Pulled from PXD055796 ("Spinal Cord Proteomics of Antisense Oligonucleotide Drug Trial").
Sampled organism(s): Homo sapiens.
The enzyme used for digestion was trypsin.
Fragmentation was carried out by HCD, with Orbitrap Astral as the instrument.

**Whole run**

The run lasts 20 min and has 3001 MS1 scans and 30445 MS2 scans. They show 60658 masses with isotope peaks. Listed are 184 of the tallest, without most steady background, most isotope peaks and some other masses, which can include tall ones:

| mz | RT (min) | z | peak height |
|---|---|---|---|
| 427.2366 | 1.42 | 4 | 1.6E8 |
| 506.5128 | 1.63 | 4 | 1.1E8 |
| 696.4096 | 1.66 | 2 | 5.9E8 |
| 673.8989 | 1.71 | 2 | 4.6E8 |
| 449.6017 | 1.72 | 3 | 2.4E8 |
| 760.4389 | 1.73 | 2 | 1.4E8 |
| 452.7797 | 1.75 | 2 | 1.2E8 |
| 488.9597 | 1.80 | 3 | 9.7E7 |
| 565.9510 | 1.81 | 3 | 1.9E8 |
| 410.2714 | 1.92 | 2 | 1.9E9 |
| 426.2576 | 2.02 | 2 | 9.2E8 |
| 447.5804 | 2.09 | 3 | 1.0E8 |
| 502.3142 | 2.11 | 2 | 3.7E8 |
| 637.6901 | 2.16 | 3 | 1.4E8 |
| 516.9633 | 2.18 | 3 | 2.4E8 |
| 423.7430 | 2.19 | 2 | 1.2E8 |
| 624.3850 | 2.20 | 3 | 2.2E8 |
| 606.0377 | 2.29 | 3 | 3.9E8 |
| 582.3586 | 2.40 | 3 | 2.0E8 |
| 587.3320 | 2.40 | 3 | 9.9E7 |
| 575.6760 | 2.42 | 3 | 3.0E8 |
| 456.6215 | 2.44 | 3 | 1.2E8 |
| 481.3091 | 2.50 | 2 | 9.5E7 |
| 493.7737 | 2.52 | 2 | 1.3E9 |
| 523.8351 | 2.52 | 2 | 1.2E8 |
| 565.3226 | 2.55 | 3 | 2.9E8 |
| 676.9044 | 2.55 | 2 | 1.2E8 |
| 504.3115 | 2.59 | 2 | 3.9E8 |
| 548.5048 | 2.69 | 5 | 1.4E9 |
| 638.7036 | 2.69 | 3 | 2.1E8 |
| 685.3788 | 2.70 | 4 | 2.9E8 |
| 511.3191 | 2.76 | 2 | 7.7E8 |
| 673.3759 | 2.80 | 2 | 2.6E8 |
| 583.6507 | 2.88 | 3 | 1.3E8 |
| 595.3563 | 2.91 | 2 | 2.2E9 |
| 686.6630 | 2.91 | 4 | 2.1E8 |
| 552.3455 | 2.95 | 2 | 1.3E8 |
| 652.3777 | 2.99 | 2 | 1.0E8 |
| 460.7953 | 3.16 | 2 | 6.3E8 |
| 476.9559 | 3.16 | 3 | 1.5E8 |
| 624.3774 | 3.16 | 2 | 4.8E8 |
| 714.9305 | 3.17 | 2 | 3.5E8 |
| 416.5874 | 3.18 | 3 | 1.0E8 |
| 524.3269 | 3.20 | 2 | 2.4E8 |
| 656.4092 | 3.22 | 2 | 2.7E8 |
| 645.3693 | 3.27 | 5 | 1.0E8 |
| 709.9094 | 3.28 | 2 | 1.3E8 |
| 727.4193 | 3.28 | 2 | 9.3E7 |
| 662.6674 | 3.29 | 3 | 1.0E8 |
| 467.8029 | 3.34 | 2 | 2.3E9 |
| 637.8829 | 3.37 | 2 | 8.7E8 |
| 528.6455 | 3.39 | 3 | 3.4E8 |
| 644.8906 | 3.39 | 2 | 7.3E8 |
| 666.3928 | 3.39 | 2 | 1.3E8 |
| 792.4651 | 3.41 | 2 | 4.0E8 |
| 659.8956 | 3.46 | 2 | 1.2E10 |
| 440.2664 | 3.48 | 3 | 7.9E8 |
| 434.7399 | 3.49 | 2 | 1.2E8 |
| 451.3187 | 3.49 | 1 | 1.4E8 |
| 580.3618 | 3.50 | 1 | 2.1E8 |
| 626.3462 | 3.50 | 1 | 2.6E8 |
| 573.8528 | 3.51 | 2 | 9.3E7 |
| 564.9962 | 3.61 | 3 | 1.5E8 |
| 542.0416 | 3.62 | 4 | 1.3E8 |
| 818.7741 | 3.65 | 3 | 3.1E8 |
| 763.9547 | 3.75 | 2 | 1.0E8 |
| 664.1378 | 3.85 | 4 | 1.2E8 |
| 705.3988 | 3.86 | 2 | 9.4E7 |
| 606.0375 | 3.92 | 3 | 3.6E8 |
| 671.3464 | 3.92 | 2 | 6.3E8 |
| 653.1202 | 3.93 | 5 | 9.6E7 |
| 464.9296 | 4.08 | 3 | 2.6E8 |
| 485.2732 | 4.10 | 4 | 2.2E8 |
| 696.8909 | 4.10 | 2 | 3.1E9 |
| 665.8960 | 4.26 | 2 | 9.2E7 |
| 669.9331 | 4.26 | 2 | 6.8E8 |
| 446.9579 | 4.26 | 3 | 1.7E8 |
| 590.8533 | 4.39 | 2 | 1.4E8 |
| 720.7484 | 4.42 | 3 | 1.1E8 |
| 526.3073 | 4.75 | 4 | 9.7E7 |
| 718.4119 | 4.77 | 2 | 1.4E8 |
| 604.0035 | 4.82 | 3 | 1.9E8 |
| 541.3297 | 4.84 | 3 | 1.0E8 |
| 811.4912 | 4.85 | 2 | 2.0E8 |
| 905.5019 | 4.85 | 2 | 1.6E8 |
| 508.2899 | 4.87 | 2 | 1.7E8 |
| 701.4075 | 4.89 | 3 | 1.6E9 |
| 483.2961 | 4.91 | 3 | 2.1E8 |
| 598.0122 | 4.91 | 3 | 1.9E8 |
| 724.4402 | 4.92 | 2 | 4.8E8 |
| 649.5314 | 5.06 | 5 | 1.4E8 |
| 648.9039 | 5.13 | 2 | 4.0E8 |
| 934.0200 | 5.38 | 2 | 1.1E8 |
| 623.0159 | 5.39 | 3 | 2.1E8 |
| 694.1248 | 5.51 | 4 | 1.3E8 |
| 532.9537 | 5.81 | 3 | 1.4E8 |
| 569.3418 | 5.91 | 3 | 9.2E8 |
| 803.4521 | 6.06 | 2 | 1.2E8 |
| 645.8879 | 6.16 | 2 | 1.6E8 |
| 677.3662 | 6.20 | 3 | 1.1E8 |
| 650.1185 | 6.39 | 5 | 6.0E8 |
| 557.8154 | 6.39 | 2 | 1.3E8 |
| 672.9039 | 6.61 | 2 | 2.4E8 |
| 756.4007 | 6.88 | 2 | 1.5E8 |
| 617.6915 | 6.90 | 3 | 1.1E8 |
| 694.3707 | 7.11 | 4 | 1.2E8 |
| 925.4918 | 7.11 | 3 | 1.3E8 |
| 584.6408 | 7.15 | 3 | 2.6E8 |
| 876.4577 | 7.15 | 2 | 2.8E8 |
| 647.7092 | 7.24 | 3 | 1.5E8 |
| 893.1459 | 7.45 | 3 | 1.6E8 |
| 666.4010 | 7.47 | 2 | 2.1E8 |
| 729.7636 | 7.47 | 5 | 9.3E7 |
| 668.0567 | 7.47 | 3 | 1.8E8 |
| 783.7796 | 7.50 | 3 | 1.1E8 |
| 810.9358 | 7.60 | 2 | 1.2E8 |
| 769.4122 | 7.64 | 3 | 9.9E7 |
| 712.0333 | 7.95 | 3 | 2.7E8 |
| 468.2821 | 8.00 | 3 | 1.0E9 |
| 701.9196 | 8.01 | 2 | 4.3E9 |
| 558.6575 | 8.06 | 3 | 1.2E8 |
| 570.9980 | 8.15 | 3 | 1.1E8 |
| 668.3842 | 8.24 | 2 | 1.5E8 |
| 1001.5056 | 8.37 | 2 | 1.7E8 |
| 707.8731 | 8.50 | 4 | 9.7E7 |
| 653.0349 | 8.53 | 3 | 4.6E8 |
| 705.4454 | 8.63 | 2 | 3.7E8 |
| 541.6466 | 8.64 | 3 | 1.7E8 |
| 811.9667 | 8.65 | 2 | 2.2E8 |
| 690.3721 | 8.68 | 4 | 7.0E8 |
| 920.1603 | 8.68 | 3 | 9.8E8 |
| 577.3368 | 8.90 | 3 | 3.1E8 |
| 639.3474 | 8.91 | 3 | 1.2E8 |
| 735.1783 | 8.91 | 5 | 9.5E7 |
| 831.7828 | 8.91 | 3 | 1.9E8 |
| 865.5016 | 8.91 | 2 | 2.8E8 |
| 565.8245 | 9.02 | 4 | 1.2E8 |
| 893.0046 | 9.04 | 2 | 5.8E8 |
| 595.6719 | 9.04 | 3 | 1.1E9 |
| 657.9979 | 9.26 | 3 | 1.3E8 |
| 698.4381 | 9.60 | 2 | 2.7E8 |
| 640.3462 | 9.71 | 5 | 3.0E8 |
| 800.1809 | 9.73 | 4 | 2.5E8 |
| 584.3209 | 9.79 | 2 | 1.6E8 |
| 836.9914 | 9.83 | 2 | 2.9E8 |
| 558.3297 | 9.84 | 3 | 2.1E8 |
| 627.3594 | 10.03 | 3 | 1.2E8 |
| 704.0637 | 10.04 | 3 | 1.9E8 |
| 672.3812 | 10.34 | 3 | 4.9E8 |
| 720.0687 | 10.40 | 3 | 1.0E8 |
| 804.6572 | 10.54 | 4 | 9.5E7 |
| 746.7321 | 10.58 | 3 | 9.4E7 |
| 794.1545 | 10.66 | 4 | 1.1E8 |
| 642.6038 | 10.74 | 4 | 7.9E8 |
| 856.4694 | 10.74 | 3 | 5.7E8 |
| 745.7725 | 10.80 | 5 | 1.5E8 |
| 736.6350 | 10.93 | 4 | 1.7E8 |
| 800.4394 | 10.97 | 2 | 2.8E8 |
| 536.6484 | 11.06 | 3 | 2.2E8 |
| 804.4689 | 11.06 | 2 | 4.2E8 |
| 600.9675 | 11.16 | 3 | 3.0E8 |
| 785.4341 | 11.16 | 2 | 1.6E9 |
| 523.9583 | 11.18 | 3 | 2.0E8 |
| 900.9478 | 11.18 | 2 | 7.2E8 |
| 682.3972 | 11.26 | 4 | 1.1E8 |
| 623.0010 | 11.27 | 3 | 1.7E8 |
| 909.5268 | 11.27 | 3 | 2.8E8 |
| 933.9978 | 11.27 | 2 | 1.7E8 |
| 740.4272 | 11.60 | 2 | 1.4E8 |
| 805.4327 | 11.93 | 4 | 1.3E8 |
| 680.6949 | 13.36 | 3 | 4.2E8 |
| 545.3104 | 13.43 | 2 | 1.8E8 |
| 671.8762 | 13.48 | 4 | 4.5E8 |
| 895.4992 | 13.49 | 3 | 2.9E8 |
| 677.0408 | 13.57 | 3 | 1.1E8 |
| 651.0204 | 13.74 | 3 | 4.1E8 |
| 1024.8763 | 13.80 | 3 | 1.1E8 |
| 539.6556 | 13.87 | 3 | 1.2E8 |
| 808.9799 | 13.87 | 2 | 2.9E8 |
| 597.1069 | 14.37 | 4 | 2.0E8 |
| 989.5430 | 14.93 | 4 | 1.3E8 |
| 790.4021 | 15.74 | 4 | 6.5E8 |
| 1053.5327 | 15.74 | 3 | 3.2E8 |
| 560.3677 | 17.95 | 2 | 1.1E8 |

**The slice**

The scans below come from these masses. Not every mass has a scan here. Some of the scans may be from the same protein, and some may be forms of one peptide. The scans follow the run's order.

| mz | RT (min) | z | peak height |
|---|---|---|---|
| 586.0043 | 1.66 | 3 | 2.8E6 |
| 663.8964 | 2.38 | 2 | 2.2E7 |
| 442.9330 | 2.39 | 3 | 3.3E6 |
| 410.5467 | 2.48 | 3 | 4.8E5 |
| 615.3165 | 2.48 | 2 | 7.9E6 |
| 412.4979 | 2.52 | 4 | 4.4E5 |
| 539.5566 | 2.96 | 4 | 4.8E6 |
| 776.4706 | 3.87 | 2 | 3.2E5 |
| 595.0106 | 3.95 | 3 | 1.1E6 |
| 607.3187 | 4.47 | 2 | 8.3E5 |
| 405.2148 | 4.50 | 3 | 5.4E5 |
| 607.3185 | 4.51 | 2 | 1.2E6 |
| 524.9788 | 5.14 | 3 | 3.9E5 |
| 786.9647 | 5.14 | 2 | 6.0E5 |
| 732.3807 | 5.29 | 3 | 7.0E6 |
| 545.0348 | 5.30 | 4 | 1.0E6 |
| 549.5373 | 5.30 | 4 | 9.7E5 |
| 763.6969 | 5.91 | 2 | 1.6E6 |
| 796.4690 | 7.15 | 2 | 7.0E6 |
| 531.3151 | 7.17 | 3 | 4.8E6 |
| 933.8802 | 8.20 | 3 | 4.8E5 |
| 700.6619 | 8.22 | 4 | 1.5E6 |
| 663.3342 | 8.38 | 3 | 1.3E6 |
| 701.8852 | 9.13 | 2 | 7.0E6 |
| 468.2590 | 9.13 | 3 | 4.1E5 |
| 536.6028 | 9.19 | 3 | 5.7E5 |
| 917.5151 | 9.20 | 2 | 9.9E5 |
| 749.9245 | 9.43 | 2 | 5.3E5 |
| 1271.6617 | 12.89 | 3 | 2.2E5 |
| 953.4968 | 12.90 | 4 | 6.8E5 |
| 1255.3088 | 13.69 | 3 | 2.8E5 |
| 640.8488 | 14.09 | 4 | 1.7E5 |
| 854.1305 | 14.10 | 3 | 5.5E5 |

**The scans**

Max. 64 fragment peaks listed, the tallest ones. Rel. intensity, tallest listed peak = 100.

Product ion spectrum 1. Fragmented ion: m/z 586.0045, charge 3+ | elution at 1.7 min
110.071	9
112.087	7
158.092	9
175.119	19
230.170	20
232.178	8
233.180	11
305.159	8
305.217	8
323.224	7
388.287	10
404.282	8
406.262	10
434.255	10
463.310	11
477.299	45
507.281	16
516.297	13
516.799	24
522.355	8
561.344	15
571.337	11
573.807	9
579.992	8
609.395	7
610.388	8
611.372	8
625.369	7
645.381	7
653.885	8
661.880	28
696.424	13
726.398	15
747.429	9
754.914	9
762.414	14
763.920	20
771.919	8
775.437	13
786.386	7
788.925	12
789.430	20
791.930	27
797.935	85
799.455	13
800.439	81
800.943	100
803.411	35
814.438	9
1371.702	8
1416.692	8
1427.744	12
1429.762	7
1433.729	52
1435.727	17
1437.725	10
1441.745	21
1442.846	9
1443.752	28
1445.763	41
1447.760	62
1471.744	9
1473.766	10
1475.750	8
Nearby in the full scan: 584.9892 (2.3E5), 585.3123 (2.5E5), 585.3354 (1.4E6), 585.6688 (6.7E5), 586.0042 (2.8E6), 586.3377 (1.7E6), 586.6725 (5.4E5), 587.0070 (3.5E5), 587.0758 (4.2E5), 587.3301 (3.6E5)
Interpreted peaks:
175.119,y1 +R
803.411,y7
661.880,y9++ +SK[TMTpro]
434.255,b1 +[TMTpro]-E
477.299,b3++ +SK[TMTpro]
561.344,b5++ +PA
625.369,b6++ +Q
653.885,b7++ +G
158.092,y1-NH3
305.159,y2-NH3
786.386,y7-NH3
406.262,a1
112.087,immonium R-NH3
305.217,tag ion
Possible sequences:
1) [TMTpro]-ESK[TMTpro]PAQGQFR | 0.99
Source protein: Collagen alpha-1(XIV) chain (COL14A1, Q05707)

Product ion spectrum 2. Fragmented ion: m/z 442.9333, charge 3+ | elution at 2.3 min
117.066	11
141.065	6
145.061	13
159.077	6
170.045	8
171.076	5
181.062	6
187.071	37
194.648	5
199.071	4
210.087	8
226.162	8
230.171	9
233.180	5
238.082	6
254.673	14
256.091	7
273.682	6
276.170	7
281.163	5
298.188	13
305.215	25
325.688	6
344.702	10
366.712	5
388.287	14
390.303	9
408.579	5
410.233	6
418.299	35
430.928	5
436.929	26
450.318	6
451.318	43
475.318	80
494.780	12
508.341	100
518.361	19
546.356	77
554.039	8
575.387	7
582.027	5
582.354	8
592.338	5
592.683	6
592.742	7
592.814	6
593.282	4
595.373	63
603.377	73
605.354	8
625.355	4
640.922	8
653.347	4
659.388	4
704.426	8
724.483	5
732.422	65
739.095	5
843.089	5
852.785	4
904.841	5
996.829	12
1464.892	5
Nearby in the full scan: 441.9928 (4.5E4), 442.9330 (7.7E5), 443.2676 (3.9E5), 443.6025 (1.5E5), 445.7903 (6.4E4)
Interpreted peaks:
451.318,y1 +K[TMTpro]
226.162,y1++
508.341,y2 +G
254.673,y2++
595.373,y3 +S
298.188,y3++
418.299,b1 +[TMTpro]-L
475.318,b2 +G
546.356,b3 +A
603.377,b4 +G
732.422,b5 +E
390.303,a1
518.361,a3
704.426,a5
436.929,prec-H2O+++
117.066,internal-SG-CO
145.061,internal-SG
159.077,internal-GE-CO
187.071,internal-GE
305.215,tag ion
Possible sequences:
1) [TMTpro]-LGAGESGK[TMTpro] | 0.99
Source protein: Guanine nucleotide-binding protein G(i) subunit alpha-2 (GNAI2, P04899) (or a close relative)

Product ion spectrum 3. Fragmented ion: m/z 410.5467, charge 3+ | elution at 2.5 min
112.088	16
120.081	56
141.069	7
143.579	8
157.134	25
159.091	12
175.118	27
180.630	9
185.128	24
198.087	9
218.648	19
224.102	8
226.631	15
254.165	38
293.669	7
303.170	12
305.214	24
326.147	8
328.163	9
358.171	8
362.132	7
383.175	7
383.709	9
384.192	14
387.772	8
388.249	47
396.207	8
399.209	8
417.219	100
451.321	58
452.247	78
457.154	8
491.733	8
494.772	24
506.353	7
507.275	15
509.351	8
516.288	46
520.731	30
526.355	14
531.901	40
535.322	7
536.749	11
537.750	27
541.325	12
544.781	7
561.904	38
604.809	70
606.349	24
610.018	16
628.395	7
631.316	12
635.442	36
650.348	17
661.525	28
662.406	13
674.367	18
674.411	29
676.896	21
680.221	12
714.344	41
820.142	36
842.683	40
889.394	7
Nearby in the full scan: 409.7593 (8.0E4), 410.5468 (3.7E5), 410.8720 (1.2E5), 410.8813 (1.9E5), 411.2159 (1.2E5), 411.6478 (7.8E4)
Interpreted peaks:
175.118,y1 +R
417.219,y4 +GGQ
516.288,y5 +V
631.316,y6 +D
452.247,b1 +[TMTpro]-M[Oxidation]
714.344,b3 +FD
143.579,y2-NH3++
399.209,y4-H2O
535.322,b2-CH4SO
650.348,b3-CH4SO
112.088,immonium R-NH3
120.081,immonium F
305.214,tag ion
Possible sequences:
1) [TMTpro]-M[Oxidation]FDVGGQR | 0.99
Source protein: Guanine nucleotide-binding protein G(i) subunit alpha-2 (GNAI2, P04899) (or a close relative)

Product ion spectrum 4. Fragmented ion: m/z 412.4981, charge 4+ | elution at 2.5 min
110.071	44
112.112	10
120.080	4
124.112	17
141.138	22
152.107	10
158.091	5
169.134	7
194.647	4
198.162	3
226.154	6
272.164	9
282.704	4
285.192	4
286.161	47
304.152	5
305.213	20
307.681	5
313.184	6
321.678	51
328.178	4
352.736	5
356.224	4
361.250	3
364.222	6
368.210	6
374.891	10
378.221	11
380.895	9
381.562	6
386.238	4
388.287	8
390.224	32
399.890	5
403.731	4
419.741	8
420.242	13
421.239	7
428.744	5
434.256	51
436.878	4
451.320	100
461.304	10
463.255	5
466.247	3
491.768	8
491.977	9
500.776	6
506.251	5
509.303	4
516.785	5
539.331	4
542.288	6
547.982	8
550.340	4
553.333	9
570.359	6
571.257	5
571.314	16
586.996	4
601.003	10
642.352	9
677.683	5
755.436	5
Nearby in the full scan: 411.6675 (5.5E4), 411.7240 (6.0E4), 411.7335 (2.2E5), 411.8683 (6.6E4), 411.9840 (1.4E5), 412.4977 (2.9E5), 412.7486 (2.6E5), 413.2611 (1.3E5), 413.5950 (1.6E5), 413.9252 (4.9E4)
Interpreted peaks:
451.320,y1 +K[TMTpro]
282.704,y2++ +I
434.256,b1 +[TMTpro]-E
571.314,b2 +H
286.161,b2++
642.352,b3 +A
321.678,b3++
755.436,b4 +L
378.221,b4++
419.741,b5++ +T[Dehydrated]
463.255,b6++ +S
491.768,b7++ +G
542.288,b8++ +T
352.736,y4-H2O++
110.071,immonium H
305.213,tag ion
Possible sequences:
1) [TMTpro]-EHALT[Dehydrated]SGTIK[TMTpro] | 0.35
2) [TMTpro]-EHALTS[Dehydrated]GTIK[TMTpro] | 0.35
3) [TMTpro]-EHALTSGT[Dehydrated]IK[TMTpro] | 0.20
Source protein: Elongin-C (ELOC, Q15369)

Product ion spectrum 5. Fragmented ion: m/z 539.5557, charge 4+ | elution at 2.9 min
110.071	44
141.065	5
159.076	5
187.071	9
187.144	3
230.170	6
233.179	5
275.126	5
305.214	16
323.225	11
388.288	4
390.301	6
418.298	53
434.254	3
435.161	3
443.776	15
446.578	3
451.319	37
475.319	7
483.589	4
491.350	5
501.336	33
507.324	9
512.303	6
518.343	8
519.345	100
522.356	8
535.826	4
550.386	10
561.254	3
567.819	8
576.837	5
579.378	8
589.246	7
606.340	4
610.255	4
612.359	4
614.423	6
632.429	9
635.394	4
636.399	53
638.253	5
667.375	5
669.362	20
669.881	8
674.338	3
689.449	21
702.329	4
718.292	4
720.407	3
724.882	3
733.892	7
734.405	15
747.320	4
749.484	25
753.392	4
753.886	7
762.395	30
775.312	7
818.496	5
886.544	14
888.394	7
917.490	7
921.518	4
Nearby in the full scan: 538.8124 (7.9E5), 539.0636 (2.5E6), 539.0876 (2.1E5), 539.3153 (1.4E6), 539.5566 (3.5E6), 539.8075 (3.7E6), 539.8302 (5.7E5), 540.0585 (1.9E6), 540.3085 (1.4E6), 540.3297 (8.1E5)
Interpreted peaks:
451.319,y1 +K[TMTpro]
522.356,y2 +A
579.378,y3 +G
636.399,y4 +G
749.484,y5 +L
886.544,y6 +H
443.776,y6++
512.303,y7++ +H
669.362,y10++ +GQQ[Deamidated]
446.578,y10+++
733.892,y11++ +E
762.395,y12++ +G
418.298,b1 +[TMTpro]-L
519.345,b2 +T
632.429,b3 +I
689.449,b4 +G
818.496,b5 +E
724.882,y11-H2O++
753.392,y12-H2O++
753.886,y12-NH3++
501.336,b2-H2O
614.423,b3-H2O
390.301,a1
491.350,a2
159.076,internal-GE-CO
187.071,internal-GE
275.126,internal-HH
110.071,immonium H
305.214,tag ion
Possible sequences:
1) [TMTpro]-LTIGEGQQ[Deamidated]HHLGGAK[TMTpro] | 0.50
2) [TMTpro]-LTIGEGQ[Deamidated]QHHLGGAK[TMTpro] | 0.45
Source protein: Fibrinogen gamma chain (FGG, P02679)

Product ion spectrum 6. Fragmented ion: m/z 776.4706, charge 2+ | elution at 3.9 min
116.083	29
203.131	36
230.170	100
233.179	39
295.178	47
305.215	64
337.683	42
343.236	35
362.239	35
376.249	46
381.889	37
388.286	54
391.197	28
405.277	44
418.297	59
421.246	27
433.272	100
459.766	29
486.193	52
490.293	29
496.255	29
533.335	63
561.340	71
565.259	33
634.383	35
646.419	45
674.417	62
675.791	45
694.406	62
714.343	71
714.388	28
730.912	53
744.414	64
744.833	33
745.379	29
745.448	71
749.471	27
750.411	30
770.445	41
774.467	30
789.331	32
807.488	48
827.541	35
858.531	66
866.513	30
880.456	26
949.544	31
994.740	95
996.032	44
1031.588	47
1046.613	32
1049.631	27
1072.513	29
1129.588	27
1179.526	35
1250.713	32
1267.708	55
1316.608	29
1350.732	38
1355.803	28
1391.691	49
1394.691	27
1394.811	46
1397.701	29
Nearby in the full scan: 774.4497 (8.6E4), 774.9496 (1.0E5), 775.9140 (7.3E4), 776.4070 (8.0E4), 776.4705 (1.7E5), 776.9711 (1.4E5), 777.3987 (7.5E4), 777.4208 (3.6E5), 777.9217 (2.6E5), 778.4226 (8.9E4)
Interpreted peaks:
694.406,y3 +QDK[TMTpro]
807.488,y4 +L
433.272,b1 +[TMTpro]-Q
561.340,b2 +Q
674.417,b3 +I
745.448,b4 +A
858.531,b5 +L
405.277,a1
533.335,a2
646.419,a3
305.215,tag ion
Possible sequences:
1) [TMTpro]-QQIALQDK[TMTpro] | 0.95
Source protein: UV radiation resistance-associated gene protein (UVRAG, Q9P2Y5)

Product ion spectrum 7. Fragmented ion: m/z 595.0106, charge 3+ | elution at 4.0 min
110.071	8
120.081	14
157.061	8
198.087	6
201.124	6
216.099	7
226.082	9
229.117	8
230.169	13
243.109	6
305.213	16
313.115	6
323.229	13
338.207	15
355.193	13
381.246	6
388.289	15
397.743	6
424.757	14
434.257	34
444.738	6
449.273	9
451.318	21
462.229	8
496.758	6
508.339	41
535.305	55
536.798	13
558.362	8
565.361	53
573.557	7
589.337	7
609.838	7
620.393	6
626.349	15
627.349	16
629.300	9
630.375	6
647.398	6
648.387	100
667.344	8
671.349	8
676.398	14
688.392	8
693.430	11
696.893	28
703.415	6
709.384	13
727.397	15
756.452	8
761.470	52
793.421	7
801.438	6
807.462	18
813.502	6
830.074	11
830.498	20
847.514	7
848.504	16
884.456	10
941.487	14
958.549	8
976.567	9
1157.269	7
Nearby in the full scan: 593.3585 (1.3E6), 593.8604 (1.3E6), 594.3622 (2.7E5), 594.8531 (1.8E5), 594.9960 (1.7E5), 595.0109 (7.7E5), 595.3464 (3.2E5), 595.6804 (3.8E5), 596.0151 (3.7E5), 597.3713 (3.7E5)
Interpreted peaks:
451.318,y1 +K[TMTpro]
508.339,y2 +G
565.361,y3 +G
807.462,y5 +NQ
434.257,b1 +[TMTpro]-E
535.305,b2 +T
648.387,b3 +L
761.470,b4 +L
848.504,b5 +S
976.567,b6 +Q
676.398,y4-NH3
630.375,b3-H2O
830.498,b5-H2O
958.549,b6-H2O
620.393,a3
589.337,prec-NH3+++
198.087,internal-SQ-H2O
201.124,internal-LS
216.099,internal-SQ
243.109,internal-QN
305.213,tag ion
Possible sequences:
1) [TMTpro]-ETLLSQNQGGK[TMTpro] | 0.99
Source protein: Glutathione S-transferase P (GSTP1, P09211)

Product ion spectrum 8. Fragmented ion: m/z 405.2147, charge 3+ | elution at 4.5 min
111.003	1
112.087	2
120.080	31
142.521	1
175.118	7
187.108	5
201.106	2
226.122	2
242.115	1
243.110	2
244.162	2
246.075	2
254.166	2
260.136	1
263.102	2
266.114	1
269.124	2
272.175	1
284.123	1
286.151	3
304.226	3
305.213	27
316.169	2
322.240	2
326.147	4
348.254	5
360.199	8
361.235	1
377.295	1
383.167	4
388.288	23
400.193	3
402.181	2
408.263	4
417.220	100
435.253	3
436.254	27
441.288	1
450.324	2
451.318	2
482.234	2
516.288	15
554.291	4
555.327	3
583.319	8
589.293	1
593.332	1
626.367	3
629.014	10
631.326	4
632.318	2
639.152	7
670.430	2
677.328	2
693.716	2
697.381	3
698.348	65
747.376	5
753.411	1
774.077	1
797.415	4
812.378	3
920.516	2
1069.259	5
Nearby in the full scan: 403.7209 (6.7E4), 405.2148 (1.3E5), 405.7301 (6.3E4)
Against scan 3, the neutral mass is about 16.00 Da lighter. The peaks in common include that scan's y1, y4, y5 and y6. Shifted by that mass: that scan's b1 to 436.254, b3 to 698.348.
Interpreted peaks:
175.118,y1 +R
360.199,y3 +GQ
417.220,y4 +G
516.288,y5 +V
631.326,y6 +D
436.254,b1 +[TMTpro]-M
583.319,b2 +F
698.348,b3 +D
797.415,b4 +V
286.151,y2-NH3
400.193,y4-NH3
408.263,a1
555.327,a2
243.110,internal-GGQ
263.102,internal-FD
112.087,immonium R-NH3
120.080,immonium F
305.213,tag ion
Possible sequences:
1) [TMTpro]-MFDVGGQR | 0.98
Source protein: Guanine nucleotide-binding protein G(i) subunit alpha-2 (GNAI2, P04899) (or a close relative)

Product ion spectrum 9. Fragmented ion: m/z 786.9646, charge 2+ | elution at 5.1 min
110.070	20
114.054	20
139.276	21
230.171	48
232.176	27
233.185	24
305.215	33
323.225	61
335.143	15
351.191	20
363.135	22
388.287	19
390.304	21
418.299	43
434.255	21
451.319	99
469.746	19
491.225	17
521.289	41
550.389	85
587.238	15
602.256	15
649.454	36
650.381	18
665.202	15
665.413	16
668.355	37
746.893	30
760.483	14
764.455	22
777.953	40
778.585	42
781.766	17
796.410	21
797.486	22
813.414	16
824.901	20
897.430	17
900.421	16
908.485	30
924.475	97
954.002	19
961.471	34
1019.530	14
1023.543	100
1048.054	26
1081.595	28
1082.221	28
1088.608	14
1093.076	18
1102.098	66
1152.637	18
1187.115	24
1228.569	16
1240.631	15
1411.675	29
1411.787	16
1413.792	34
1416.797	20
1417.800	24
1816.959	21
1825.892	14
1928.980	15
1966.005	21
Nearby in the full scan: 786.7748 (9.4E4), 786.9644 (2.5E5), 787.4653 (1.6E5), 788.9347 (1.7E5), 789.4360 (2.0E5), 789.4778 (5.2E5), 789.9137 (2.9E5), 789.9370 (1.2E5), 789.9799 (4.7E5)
Interpreted peaks:
451.319,y1 +K[TMTpro]
550.389,y2 +V
649.454,y3 +V
434.255,b1 +[TMTpro]-E
521.289,b2 +S
668.355,b3 +F
796.410,b4 +Q
924.475,b5 +Q
1023.543,b6 +V
760.483,y4-NH3
777.953,prec-H2O++
491.225,internal-SFQQ
305.215,tag ion
Possible sequences:
1) [TMTpro]-ESFQQVVK[TMTpro] | 0.99
Source protein: Aryl hydrocarbon receptor nuclear translocator 2 (ARNT2, Q9HBZ2)

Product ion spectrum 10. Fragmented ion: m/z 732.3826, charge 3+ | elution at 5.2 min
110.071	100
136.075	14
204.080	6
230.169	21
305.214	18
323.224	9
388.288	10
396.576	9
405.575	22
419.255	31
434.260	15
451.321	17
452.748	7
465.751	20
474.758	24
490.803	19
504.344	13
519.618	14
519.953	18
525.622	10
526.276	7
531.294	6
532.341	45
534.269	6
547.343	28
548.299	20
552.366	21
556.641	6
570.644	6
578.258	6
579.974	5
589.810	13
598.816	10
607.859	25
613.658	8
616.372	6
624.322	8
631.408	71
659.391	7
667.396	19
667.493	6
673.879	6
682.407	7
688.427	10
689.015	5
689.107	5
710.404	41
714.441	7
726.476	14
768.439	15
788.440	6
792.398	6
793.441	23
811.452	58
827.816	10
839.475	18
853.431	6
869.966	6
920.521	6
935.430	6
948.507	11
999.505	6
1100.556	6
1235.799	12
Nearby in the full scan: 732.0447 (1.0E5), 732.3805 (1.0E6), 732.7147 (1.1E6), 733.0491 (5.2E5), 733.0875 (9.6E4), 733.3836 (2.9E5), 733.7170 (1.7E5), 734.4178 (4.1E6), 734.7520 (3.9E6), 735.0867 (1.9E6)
Interpreted peaks:
451.321,y1 +K[TMTpro]
552.366,y2 +T
667.396,y3 +D
768.439,y4 +T
839.475,y5 +A
999.505,y6 +C[Carbamidomethyl]
1100.556,y7 +T
624.322,y8++ +F
434.260,b1 +[TMTpro]-E
547.343,b2 +I
710.404,b3 +Y
811.452,b4 +T
948.507,b5 +H
474.758,b5++
548.299,b6++ +F
598.816,b7++ +T
793.441,b4-H2O
465.751,b5-H2O++
589.810,b7-H2O++
682.407,a3
920.521,a5
110.071,immonium H
136.075,immonium Y
305.214,tag ion
Possible sequences:
1) [TMTpro]-EIYTHFTC[Carbamidomethyl]ATDTK[TMTpro] | 0.99
Source protein: Guanine nucleotide-binding protein G(i) subunit alpha-2 (GNAI2, P04899) (or a close relative)

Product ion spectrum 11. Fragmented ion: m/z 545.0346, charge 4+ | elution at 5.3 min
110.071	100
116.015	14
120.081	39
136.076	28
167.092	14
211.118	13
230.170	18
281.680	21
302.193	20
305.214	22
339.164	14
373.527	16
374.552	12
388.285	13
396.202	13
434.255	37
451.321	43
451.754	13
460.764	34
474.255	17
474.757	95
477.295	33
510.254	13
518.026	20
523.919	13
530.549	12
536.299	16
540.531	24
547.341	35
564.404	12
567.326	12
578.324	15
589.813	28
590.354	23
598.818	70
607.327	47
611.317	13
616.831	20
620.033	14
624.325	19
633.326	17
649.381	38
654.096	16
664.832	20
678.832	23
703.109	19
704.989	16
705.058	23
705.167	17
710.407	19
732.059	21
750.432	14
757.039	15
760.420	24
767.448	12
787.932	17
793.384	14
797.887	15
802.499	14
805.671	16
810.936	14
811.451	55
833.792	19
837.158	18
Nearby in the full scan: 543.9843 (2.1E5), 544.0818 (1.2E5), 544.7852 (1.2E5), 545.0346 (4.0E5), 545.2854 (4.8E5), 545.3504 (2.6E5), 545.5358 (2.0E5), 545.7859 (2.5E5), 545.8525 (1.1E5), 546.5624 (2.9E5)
Interpreted peaks:
451.321,y1 +K[TMTpro]
649.381,y3 +DT[Dehydrated]
750.432,y4 +T
434.255,b1 +[TMTpro]-E
547.341,b2 +I
710.407,b3 +Y
811.451,b4 +T
474.757,b5++ +H
598.818,b7++ +FT
678.832,b8++ +C[Carbamidomethyl]
589.813,b7-H2O++
540.531,prec-H2O++++
110.071,immonium H
120.081,immonium F
136.076,immonium Y
305.214,tag ion
Possible sequences:
1) [TMTpro]-EIYTHFTC[Carbamidomethyl]ATDT[Dehydrated]K[TMTpro] | 0.45
2) [TMTpro]-EIYTHFTC[Carbamidomethyl]ATD[Dehydrated]TK[TMTpro] | 0.40
3) something unlisted | 0.15
Source protein: Guanine nucleotide-binding protein G(i) subunit alpha-2 (GNAI2, P04899) (or a close relative)

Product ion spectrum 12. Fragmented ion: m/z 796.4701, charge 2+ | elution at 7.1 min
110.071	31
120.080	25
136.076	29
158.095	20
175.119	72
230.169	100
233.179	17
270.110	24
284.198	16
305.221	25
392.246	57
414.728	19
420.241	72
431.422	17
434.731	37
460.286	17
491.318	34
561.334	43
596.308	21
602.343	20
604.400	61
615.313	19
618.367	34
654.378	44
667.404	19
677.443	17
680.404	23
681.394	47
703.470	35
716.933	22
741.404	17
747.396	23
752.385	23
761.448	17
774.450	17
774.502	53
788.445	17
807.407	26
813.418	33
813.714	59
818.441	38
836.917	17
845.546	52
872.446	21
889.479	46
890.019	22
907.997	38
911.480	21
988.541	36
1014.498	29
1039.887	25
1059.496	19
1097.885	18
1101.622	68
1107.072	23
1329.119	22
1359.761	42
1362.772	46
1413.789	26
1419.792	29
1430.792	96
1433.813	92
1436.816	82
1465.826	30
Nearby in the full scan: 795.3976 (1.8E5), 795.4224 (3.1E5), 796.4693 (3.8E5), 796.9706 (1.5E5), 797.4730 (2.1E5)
Interpreted peaks:
175.119,y1 +R
460.286,y4 +ATL
561.334,y5 +T
747.396,y7 +GE
818.441,y8 +A
889.479,y9 +A
988.541,y10 +V
1101.622,y11 +L
392.246,b1 +[TMTpro]-S
491.318,b2 +V
604.400,b3 +L
703.470,b4 +V
774.502,b5 +A
845.546,b6 +A
158.095,y1-NH3
872.446,y9-NH3
284.198,internal-LVA
Possible sequences:
1) [TMTpro]-SVLVAAGETATLR | 0.99
Source protein: Tyrosine-protein phosphatase non-receptor type substrate 1 (SIRPA, P78324)

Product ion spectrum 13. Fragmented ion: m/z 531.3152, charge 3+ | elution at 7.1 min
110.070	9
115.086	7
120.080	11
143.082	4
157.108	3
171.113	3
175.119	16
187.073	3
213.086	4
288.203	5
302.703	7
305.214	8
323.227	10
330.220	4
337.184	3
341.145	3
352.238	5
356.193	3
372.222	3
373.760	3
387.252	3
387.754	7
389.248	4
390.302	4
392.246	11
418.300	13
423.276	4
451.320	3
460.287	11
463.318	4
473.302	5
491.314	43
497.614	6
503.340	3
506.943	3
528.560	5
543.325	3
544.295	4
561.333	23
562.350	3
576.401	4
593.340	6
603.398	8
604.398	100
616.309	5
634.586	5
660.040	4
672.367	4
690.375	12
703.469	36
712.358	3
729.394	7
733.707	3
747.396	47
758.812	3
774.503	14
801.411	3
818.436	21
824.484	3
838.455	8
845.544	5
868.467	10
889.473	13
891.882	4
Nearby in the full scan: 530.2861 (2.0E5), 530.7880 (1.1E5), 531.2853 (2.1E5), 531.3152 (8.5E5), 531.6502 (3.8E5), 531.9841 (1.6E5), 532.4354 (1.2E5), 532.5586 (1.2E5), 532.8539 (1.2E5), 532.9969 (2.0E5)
The same neutral mass as scan 12, in a different charge state and at about the same time. Shared peaks include scan 12's b5, b6, y1, y4, y5, y7, y8 and y9.
Interpreted peaks:
175.119,y1 +R
288.203,y2 +L
389.248,y3 +T
460.287,y4 +A
561.333,y5 +T
690.375,y6 +E
747.396,y7 +G
818.436,y8 +A
889.473,y9 +A
392.246,b1 +[TMTpro]-S
491.314,b2 +V
604.398,b3 +L
703.469,b4 +V
774.503,b5 +A
845.544,b6 +A
157.108,y1-H2O
372.222,y3-NH3
543.325,y5-H2O
672.367,y6-H2O
729.394,y7-H2O
801.411,y8-NH3
473.302,b2-H2O
463.318,a2
576.401,a3
115.086,internal-AA-CO
143.082,internal-AA
171.113,internal-VA
305.214,tag ion
Possible sequences:
1) [TMTpro]-SVLVAAGETATLR | 0.99
Source protein: Tyrosine-protein phosphatase non-receptor type substrate 1 (SIRPA, P78324)

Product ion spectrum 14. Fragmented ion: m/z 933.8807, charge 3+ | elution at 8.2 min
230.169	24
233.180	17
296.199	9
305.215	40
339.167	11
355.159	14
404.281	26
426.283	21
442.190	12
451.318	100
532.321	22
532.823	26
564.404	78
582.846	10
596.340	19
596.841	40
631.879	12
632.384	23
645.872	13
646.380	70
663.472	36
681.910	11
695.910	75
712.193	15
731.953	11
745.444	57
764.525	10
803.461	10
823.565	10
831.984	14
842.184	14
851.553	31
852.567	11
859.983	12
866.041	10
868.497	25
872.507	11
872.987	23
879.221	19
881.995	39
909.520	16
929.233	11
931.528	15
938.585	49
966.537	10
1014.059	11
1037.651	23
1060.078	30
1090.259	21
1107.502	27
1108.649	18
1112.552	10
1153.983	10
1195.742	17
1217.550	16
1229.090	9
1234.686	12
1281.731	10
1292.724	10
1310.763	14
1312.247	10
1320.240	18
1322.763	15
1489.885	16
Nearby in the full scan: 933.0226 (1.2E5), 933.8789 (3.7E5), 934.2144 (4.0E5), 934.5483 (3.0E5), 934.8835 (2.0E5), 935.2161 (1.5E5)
Interpreted peaks:
451.318,y1 +K[TMTpro]
564.404,y2 +L
663.472,y3 +V
764.525,y4 +T
938.585,y6 +SS
1037.651,y7 +V
1310.763,y10 +DGT
851.553,b3 +[TMTpro]-GGK[TMTpro]
426.283,b3++
532.321,b5++ +PD
596.841,b6++ +E
646.380,b7++ +V
695.910,b8++ +V
1489.885,b9 +V
745.444,b9++
881.995,b12++ +DGT
931.528,b13++ +V
1292.724,y10-H2O
859.983,y14-H2O++
872.987,b12-H2O++
966.537,b14-NH3++
1060.078,b16-H2O++
823.565,a3
305.215,tag ion
532.823,b5++ 13C
Possible sequences:
1) [TMTpro]-GGK[TMTpro]PDEVVVDGTVSSTVLK[TMTpro] | 0.99
Source protein: Collagen alpha-1(XIV) chain (COL14A1, Q05707)

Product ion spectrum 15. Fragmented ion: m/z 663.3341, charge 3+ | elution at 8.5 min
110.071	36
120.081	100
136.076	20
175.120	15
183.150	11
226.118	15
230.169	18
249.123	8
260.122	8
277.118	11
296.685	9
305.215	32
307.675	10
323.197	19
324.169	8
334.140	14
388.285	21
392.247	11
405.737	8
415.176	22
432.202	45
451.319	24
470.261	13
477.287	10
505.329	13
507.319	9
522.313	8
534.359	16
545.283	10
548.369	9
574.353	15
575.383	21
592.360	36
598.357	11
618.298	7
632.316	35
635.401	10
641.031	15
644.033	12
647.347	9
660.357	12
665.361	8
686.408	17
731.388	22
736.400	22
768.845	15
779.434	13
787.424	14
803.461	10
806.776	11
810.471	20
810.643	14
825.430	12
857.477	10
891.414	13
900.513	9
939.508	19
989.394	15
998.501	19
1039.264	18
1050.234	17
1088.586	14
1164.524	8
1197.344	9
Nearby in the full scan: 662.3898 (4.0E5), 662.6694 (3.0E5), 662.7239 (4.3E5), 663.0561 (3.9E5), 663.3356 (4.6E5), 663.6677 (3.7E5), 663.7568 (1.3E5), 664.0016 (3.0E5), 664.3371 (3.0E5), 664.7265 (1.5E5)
Interpreted peaks:
175.120,y1 +R
432.202,y3 +PC[Carbamidomethyl]
545.283,y4 +I
632.316,y5 +S
731.388,y6 +V
891.414,y7 +C[Carbamidomethyl]
392.247,b1 +[TMTpro]-S
505.329,b2 +I
592.360,b3 +S
810.471,b5 +AF
939.508,b6 +E
415.176,y3-NH3
574.353,b3-H2O
334.140,internal-FEG
120.081,immonium F
305.215,tag ion
Possible sequences:
1) [TMTpro]-SISAFEGTC[Carbamidomethyl]VSIPC[Carbamidomethyl]R | 0.99
Source protein: Myelin-associated glycoprotein (MAG, P20916)

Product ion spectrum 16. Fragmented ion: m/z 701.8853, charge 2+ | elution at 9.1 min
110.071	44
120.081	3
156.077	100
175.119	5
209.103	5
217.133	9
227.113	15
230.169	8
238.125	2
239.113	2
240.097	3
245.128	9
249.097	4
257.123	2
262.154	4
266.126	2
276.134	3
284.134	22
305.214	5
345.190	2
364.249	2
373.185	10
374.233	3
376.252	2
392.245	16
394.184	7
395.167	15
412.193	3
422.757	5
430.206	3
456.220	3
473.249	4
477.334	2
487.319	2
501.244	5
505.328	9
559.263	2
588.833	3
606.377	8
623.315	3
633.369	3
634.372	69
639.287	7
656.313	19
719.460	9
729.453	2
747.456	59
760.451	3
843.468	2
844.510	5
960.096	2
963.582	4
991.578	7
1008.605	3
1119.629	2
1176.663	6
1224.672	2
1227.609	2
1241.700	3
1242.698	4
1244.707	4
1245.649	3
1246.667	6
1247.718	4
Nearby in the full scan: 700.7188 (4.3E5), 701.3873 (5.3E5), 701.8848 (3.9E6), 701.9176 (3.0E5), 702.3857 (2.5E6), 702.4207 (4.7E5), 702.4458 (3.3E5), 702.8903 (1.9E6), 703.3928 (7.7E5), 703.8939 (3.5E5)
Interpreted peaks:
156.077,y1 +H
227.113,y2 +A
284.134,y3 +G
412.193,y4 +Q
559.263,y5 +F
656.313,y6 +P
392.245,b1 +[TMTpro]-S
505.328,b2 +L
634.372,b3 +E
747.456,b4 +L
844.510,b5 +P
991.578,b6 +F
1119.629,b7 +Q
1176.663,b8 +G
209.103,y2-H2O
266.126,y3-H2O
394.184,y4-H2O
395.167,y4-NH3
639.287,y6-NH3
487.319,b2-H2O
729.453,b4-H2O
364.249,a1
477.334,a2
606.377,a3
719.460,a4
963.582,a6
217.133,internal-PF-CO
245.128,internal-PF
257.123,internal-QGA
276.134,internal-FQ
373.185,internal-PFQ
430.206,internal-PFQG
501.244,internal-PFQGA
110.071,immonium H
120.081,immonium F
305.214,tag ion
Possible sequences:
1) [TMTpro]-SLELPFQGAH | 0.99
Source protein: Myelin-associated glycoprotein (MAG, P20916)

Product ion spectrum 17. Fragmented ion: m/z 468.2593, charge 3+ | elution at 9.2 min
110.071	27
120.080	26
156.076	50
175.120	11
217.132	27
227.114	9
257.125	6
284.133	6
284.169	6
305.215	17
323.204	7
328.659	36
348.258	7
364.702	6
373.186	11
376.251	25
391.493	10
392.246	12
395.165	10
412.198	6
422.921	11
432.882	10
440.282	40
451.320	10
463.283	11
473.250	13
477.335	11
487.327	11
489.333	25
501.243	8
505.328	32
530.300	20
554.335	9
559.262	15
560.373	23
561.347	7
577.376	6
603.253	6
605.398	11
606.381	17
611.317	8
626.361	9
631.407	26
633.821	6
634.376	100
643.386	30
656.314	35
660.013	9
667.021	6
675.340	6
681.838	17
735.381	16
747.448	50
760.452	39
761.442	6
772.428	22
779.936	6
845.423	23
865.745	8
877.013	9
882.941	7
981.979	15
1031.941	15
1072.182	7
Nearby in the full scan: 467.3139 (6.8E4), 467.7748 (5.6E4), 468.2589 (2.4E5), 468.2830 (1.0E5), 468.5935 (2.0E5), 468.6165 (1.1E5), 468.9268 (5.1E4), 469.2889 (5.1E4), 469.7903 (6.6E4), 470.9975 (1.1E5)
The same neutral mass as scan 16, at another charge and at about the same time. Shared peaks include scan 16's b3, b4, y1, y2, y3, y4, y5 and y6.
Interpreted peaks:
156.076,y1 +H
227.114,y2 +A
284.133,y3 +G
412.198,y4 +Q
559.262,y5 +F
656.314,y6 +P
328.659,y6++
392.246,b1 +[TMTpro]-S
505.328,b2 +L
634.376,b3 +E
747.448,b4 +L
395.165,y4-NH3
487.327,b2-H2O
477.335,a2
606.381,a3
257.125,internal-QGA
373.186,internal-PFQ
501.243,internal-PFQGA
110.071,immonium H
120.080,immonium F
305.215,tag ion
Possible sequences:
1) [TMTpro]-SLELPFQGAH | 0.99
Source protein: Myelin-associated glycoprotein (MAG, P20916)

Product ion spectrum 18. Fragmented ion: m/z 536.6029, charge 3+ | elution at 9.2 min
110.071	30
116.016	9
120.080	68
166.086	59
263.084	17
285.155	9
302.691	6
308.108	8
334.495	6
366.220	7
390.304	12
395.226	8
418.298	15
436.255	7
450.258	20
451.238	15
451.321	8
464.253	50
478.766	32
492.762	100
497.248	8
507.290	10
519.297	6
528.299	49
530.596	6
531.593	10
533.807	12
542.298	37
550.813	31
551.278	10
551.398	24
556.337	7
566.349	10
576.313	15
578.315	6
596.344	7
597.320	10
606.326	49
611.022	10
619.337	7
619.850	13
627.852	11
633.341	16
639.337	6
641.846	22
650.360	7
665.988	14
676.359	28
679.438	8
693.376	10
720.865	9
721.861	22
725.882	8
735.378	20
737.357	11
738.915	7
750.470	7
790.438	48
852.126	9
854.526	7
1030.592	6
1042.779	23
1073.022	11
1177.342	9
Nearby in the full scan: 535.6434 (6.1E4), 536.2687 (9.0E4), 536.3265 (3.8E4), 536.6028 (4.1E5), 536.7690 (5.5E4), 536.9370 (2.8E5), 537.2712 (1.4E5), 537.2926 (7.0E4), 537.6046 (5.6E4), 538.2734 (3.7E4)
Interpreted peaks:
166.086,y1 +F
418.298,b1 +[TMTpro]-L
790.438,b4 +WAD
464.253,b5++ +H
492.762,b6++ +G
542.298,b7++ +V
606.326,b8++ +Q
641.846,b9++ +A
721.861,b10++ +C[Carbamidomethyl]
308.108,y2-H2O
597.320,b8-H2O++
390.304,a1
530.596,prec-H2O+++
285.155,internal-GVQ
110.071,immonium H
120.080,immonium F
Possible sequences:
1) [TMTpro]-LWADHGVQAC[Carbamidomethyl]F | 0.99
Source protein: Guanine nucleotide-binding protein G(i) subunit alpha-2 (GNAI2, P04899)

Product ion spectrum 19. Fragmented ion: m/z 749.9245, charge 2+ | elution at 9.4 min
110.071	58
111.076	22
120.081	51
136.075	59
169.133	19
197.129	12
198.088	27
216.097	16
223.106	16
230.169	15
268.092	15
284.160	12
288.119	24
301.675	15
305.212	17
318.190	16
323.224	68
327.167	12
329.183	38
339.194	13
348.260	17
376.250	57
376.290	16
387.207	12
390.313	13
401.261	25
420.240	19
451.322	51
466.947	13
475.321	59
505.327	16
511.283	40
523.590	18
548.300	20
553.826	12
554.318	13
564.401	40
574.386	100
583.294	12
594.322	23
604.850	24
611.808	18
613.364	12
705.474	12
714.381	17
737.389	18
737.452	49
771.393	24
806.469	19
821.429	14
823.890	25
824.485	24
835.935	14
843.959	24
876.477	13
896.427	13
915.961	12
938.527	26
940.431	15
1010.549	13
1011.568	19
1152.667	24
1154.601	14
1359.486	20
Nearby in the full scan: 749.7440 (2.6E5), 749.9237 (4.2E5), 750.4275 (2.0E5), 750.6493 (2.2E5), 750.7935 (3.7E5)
Interpreted peaks:
376.250,b1 +[TMTpro]-A
475.321,b2 +V
574.386,b3 +V
737.452,b4 +Y
824.485,b5 +S
938.527,b6 +N
1152.667,b8 +TI
329.183,y3-H2O
806.469,b5-H2O
348.260,a1
136.075,immonium Y
305.212,tag ion
Possible sequences:
1) [TMTpro]-AVVYSNTIQSI | 0.99
Source protein: Guanine nucleotide-binding protein G(i) subunit alpha-2 (GNAI2, P04899) (or a close relative)

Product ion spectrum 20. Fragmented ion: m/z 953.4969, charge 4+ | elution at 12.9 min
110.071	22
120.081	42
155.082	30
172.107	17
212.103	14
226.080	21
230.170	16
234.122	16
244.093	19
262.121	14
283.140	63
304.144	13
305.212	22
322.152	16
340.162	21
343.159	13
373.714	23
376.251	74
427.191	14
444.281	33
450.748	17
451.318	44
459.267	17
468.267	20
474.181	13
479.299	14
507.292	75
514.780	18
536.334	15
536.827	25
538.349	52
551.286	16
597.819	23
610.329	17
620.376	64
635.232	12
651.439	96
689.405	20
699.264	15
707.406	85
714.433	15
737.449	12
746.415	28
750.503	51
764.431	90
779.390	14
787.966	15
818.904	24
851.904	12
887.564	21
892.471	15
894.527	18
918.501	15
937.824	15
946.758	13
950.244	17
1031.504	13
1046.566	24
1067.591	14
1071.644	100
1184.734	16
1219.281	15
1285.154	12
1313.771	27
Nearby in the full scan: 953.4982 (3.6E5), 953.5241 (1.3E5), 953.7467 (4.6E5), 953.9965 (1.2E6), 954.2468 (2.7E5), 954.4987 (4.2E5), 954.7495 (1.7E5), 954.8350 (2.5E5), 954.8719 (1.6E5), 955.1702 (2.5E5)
Interpreted peaks:
451.318,y1 +K[TMTpro]
538.349,y2 +S
651.439,y3 +L
750.503,y4 +V
887.564,y5 +H
444.281,y5++
1071.644,y7 +PS
536.334,y7++
1184.734,y8 +I
1313.771,y9 +E
376.251,b1 +[TMTpro]-A
507.292,b2 +M
620.376,b3 +L
707.406,b4 +S
764.431,b5 +G
918.501,b7 +PG
1046.566,b8 +Q
689.405,b4-H2O
746.415,b5-H2O
479.299,a2
155.082,internal-GP
212.103,internal-GPG
226.080,internal-EN-H2O
244.093,internal-EN
283.140,internal-PGQ
322.152,internal-PSH
340.162,internal-GPGQ
343.159,internal-NEV
474.181,internal-ENET
110.071,immonium H
120.081,immonium F
305.212,tag ion
Possible sequences:
1) [TMTpro]-AMLSGPGQFAENETNEVNFREIPSHVLSK[TMTpro] at M+1 | 0.50
2) [TMTpro]-AMLSGPGQFAENETN[Deamidated]EVNFREIPSHVLSK[TMTpro] | 0.20
3) [TMTpro]-AMLSGPGQFAEN[Deamidated]ETNEVNFREIPSHVLSK[TMTpro] | 0.15
4) [TMTpro]-AMLSGPGQFAENETNEVN[Deamidated]FREIPSHVLSK[TMTpro] | 0.10
Source protein: Elongin-C (ELOC, Q15369)

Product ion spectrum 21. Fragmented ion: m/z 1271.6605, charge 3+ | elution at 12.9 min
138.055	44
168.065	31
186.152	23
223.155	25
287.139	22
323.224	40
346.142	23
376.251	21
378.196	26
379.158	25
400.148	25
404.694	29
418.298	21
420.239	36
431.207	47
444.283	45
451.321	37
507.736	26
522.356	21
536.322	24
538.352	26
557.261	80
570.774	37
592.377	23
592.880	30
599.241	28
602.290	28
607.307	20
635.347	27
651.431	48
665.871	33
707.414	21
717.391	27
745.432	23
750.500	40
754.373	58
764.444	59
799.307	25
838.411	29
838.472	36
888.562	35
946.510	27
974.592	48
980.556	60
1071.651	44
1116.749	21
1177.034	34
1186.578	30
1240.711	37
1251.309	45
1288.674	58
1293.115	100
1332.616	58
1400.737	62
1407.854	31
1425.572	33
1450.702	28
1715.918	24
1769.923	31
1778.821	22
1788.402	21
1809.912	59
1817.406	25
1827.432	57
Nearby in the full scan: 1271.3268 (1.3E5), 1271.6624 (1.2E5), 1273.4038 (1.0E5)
Interpreted peaks:
451.321,y1 +K[TMTpro]
538.352,y2 +S
651.431,y3 +L
750.500,y4 +V
444.283,y5++ +H
974.592,y6 +S
1071.651,y7 +P
536.322,y7++
592.880,y8++ +I
376.251,b1 +[TMTpro]-A
707.414,b4 +MLS
764.444,b5 +G
592.377,a3
Possible sequences:
1) [TMTpro]-AMLSGPGQFAENETN[Deamidated]EVNFREIPSHVLSK[TMTpro] at M+2 | 0.35
2) [TMTpro]-AMLSGPGQFAEN[Deamidated]ETNEVNFREIPSHVLSK[TMTpro] at M+2 | 0.25
3) [TMTpro]-AMLSGPGQFAENETNEVN[Deamidated]FREIPSHVLSK[TMTpro] at M+2 | 0.10
4) [TMTpro]-AMLSGPGQ[Deamidated]FAENETNEVNFREIPSHVLSK[TMTpro] at M+2 | 0.10
5) something unlisted | 0.20
Source protein: Elongin-C (ELOC, Q15369)

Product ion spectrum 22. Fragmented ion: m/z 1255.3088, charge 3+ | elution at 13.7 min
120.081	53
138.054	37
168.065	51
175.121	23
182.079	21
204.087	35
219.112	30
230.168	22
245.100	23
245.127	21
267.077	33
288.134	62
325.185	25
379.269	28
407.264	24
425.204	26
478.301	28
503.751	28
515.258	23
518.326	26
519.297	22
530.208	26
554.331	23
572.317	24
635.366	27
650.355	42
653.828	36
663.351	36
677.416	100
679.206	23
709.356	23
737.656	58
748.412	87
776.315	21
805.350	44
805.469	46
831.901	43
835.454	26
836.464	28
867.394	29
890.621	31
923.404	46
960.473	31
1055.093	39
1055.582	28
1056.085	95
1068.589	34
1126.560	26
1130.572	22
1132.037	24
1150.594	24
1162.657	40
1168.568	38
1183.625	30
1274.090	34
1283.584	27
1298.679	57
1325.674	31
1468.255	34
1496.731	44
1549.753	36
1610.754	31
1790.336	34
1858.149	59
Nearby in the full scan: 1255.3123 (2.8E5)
Interpreted peaks:
677.416,y3 +PEK[TMTpro]
805.469,y5 +GA
1298.679,y22++
518.326,b2 +[TMTpro]-NV
748.412,b4 +TE
835.454,b5 +S
1496.731,b12
120.081,immonium F
836.464,b5 13C
Possible sequences:
1) [TMTpro]-NVTESPSFSAGDN[Deamidated]PPVLFSSDFRISGAPEK[TMTpro] at M+2 | 0.50
2) [TMTpro]-NVTESPSFSAGDNPPVLFSSDFRISGAPEK[TMTpro] at M+3 | 0.05
3) something unlisted | 0.45
Source protein: Myelin-associated glycoprotein (MAG, P20916), if the peptide is right

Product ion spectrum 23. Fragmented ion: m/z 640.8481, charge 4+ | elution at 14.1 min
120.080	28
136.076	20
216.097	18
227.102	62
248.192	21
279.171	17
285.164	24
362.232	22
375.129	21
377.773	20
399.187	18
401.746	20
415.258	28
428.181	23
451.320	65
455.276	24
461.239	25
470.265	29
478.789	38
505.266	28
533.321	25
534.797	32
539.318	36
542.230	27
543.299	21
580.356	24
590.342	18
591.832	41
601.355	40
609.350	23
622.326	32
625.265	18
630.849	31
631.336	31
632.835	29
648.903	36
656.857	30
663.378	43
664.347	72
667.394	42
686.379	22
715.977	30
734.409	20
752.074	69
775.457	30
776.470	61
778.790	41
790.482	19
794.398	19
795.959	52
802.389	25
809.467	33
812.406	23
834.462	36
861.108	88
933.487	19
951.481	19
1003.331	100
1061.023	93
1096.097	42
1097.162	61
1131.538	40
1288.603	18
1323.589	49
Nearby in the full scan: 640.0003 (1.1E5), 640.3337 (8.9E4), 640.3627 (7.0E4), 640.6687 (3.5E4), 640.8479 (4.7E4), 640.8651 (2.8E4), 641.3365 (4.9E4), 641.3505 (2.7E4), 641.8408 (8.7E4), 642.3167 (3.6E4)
Interpreted peaks:
451.320,y1 +K[TMTpro]
580.356,y2 +E
667.394,y3 +S
809.467,y5 +AA
734.409,b4
933.487,b6 +QA
120.080,immonium F
Possible sequences:
1) [TMTpro]-SNVEQALNTFTEIAASEK[TMTpro] | 0.90
Source protein: Tetratricopeptide repeat protein 21B (TTC21B, Q7Z4L5)

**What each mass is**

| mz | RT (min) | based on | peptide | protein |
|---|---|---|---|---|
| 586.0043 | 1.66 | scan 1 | [TMTpro]-ESK[TMTpro]PAQGQFR | COL14A1 |
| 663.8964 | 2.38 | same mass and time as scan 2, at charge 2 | [TMTpro]-LGAGESGK[TMTpro] | GNAI2 (or a close relative) |
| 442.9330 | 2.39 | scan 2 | [TMTpro]-LGAGESGK[TMTpro] | GNAI2 (or a close relative) |
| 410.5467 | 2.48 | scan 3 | [TMTpro]-M[Oxidation]FDVGGQR | GNAI2 (or a close relative) |
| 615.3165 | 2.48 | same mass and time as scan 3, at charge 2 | [TMTpro]-M[Oxidation]FDVGGQR | GNAI2 (or a close relative) |
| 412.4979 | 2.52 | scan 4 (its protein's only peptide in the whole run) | [TMTpro]-EHALT[Dehydrated]SGTIK[TMTpro] (site uncertain) | ELOC (rests on one peptide) |
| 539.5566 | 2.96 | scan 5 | [TMTpro]-LTIGEGQQ[Deamidated]HHLGGAK[TMTpro] (site uncertain) | FGG |
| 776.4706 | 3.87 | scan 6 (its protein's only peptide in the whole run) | [TMTpro]-QQIALQDK[TMTpro] | UVRAG (rests on one peptide) |
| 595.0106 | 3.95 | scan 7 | [TMTpro]-ETLLSQNQGGK[TMTpro] | GSTP1 |
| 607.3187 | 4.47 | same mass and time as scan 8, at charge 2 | [TMTpro]-MFDVGGQR | GNAI2 (or a close relative) |
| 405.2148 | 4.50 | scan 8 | [TMTpro]-MFDVGGQR | GNAI2 (or a close relative) |
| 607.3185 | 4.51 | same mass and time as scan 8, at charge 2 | [TMTpro]-MFDVGGQR | GNAI2 (or a close relative) |
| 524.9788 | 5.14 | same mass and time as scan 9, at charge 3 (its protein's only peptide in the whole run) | [TMTpro]-ESFQQVVK[TMTpro] | ARNT2 (rests on one peptide) |
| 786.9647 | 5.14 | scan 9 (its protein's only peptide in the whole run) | [TMTpro]-ESFQQVVK[TMTpro] | ARNT2 (rests on one peptide) |
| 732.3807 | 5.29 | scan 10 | [TMTpro]-EIYTHFTC[Carbamidomethyl]ATDTK[TMTpro] | GNAI2 (or a close relative) |
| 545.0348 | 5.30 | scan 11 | [TMTpro]-EIYTHFTC[Carbamidomethyl]ATDT[Dehydrated]K[TMTpro] (site uncertain) | GNAI2 (or a close relative) |
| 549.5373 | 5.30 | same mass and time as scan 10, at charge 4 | [TMTpro]-EIYTHFTC[Carbamidomethyl]ATDTK[TMTpro] | GNAI2 (or a close relative) |
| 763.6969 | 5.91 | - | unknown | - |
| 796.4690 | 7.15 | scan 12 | [TMTpro]-SVLVAAGETATLR | SIRPA |
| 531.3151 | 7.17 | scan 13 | [TMTpro]-SVLVAAGETATLR | SIRPA |
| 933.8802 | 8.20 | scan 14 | [TMTpro]-GGK[TMTpro]PDEVVVDGTVSSTVLK[TMTpro] | COL14A1 |
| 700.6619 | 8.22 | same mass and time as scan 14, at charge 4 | [TMTpro]-GGK[TMTpro]PDEVVVDGTVSSTVLK[TMTpro] | COL14A1 |
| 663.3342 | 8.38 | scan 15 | [TMTpro]-SISAFEGTC[Carbamidomethyl]VSIPC[Carbamidomethyl]R | MAG |
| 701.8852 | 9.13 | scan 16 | [TMTpro]-SLELPFQGAH | MAG |
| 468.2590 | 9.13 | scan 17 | [TMTpro]-SLELPFQGAH | MAG |
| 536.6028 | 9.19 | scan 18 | [TMTpro]-LWADHGVQAC[Carbamidomethyl]F | GNAI2 |
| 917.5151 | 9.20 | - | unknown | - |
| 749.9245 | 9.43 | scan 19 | [TMTpro]-AVVYSNTIQSI | GNAI2 (or a close relative) |
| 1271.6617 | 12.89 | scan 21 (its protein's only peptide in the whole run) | [TMTpro]-AMLSGPGQFAENETN[Deamidated]EVNFREIPSHVLSK[TMTpro] at M+2 (uncertain) | ELOC (rests on one peptide) |
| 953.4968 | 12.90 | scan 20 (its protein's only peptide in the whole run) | [TMTpro]-AMLSGPGQFAENETNEVNFREIPSHVLSK[TMTpro] at M+1 (uncertain) | ELOC (rests on one peptide) |
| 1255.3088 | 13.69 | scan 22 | [TMTpro]-NVTESPSFSAGDN[Deamidated]PPVLFSSDFRISGAPEK[TMTpro] at M+2 (uncertain) | MAG, if the peptide is right |
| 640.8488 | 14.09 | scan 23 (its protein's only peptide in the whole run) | [TMTpro]-SNVEQALNTFTEIAASEK[TMTpro] | TTC21B (rests on one peptide) |
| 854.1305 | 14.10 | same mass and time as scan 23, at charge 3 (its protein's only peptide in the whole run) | [TMTpro]-SNVEQALNTFTEIAASEK[TMTpro] | TTC21B (rests on one peptide) |

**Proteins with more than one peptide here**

- Scans 1 and 14: 2 peptides of Collagen alpha-1(XIV) chain (COL14A1, Q05707). These scans cover residues 107-116 and 392-410 of its 1796 residues.
- Scans 2, 3, 8, 10, 11, 18 and 19: 5 peptides of Guanine nucleotide-binding protein G(i) subunit alpha-2 (GNAI2, P04899). These scans cover residues 39-46, 71-81, 131-141, 199-206 and 319-331 of its 355 residues. 4 of the peptides could also come from a close relative.
- Scans 4, 20 and 21: 2 peptides of Elongin-C (ELOC, Q15369). These scans cover residues 34-72 of its 112 residues.
- Scans 15, 16 and 17: 2 peptides of Myelin-associated glycoprotein (MAG, P20916). These scans cover residues 29-43 and 498-507 of its 626 residues. Scan 22 may belong here too.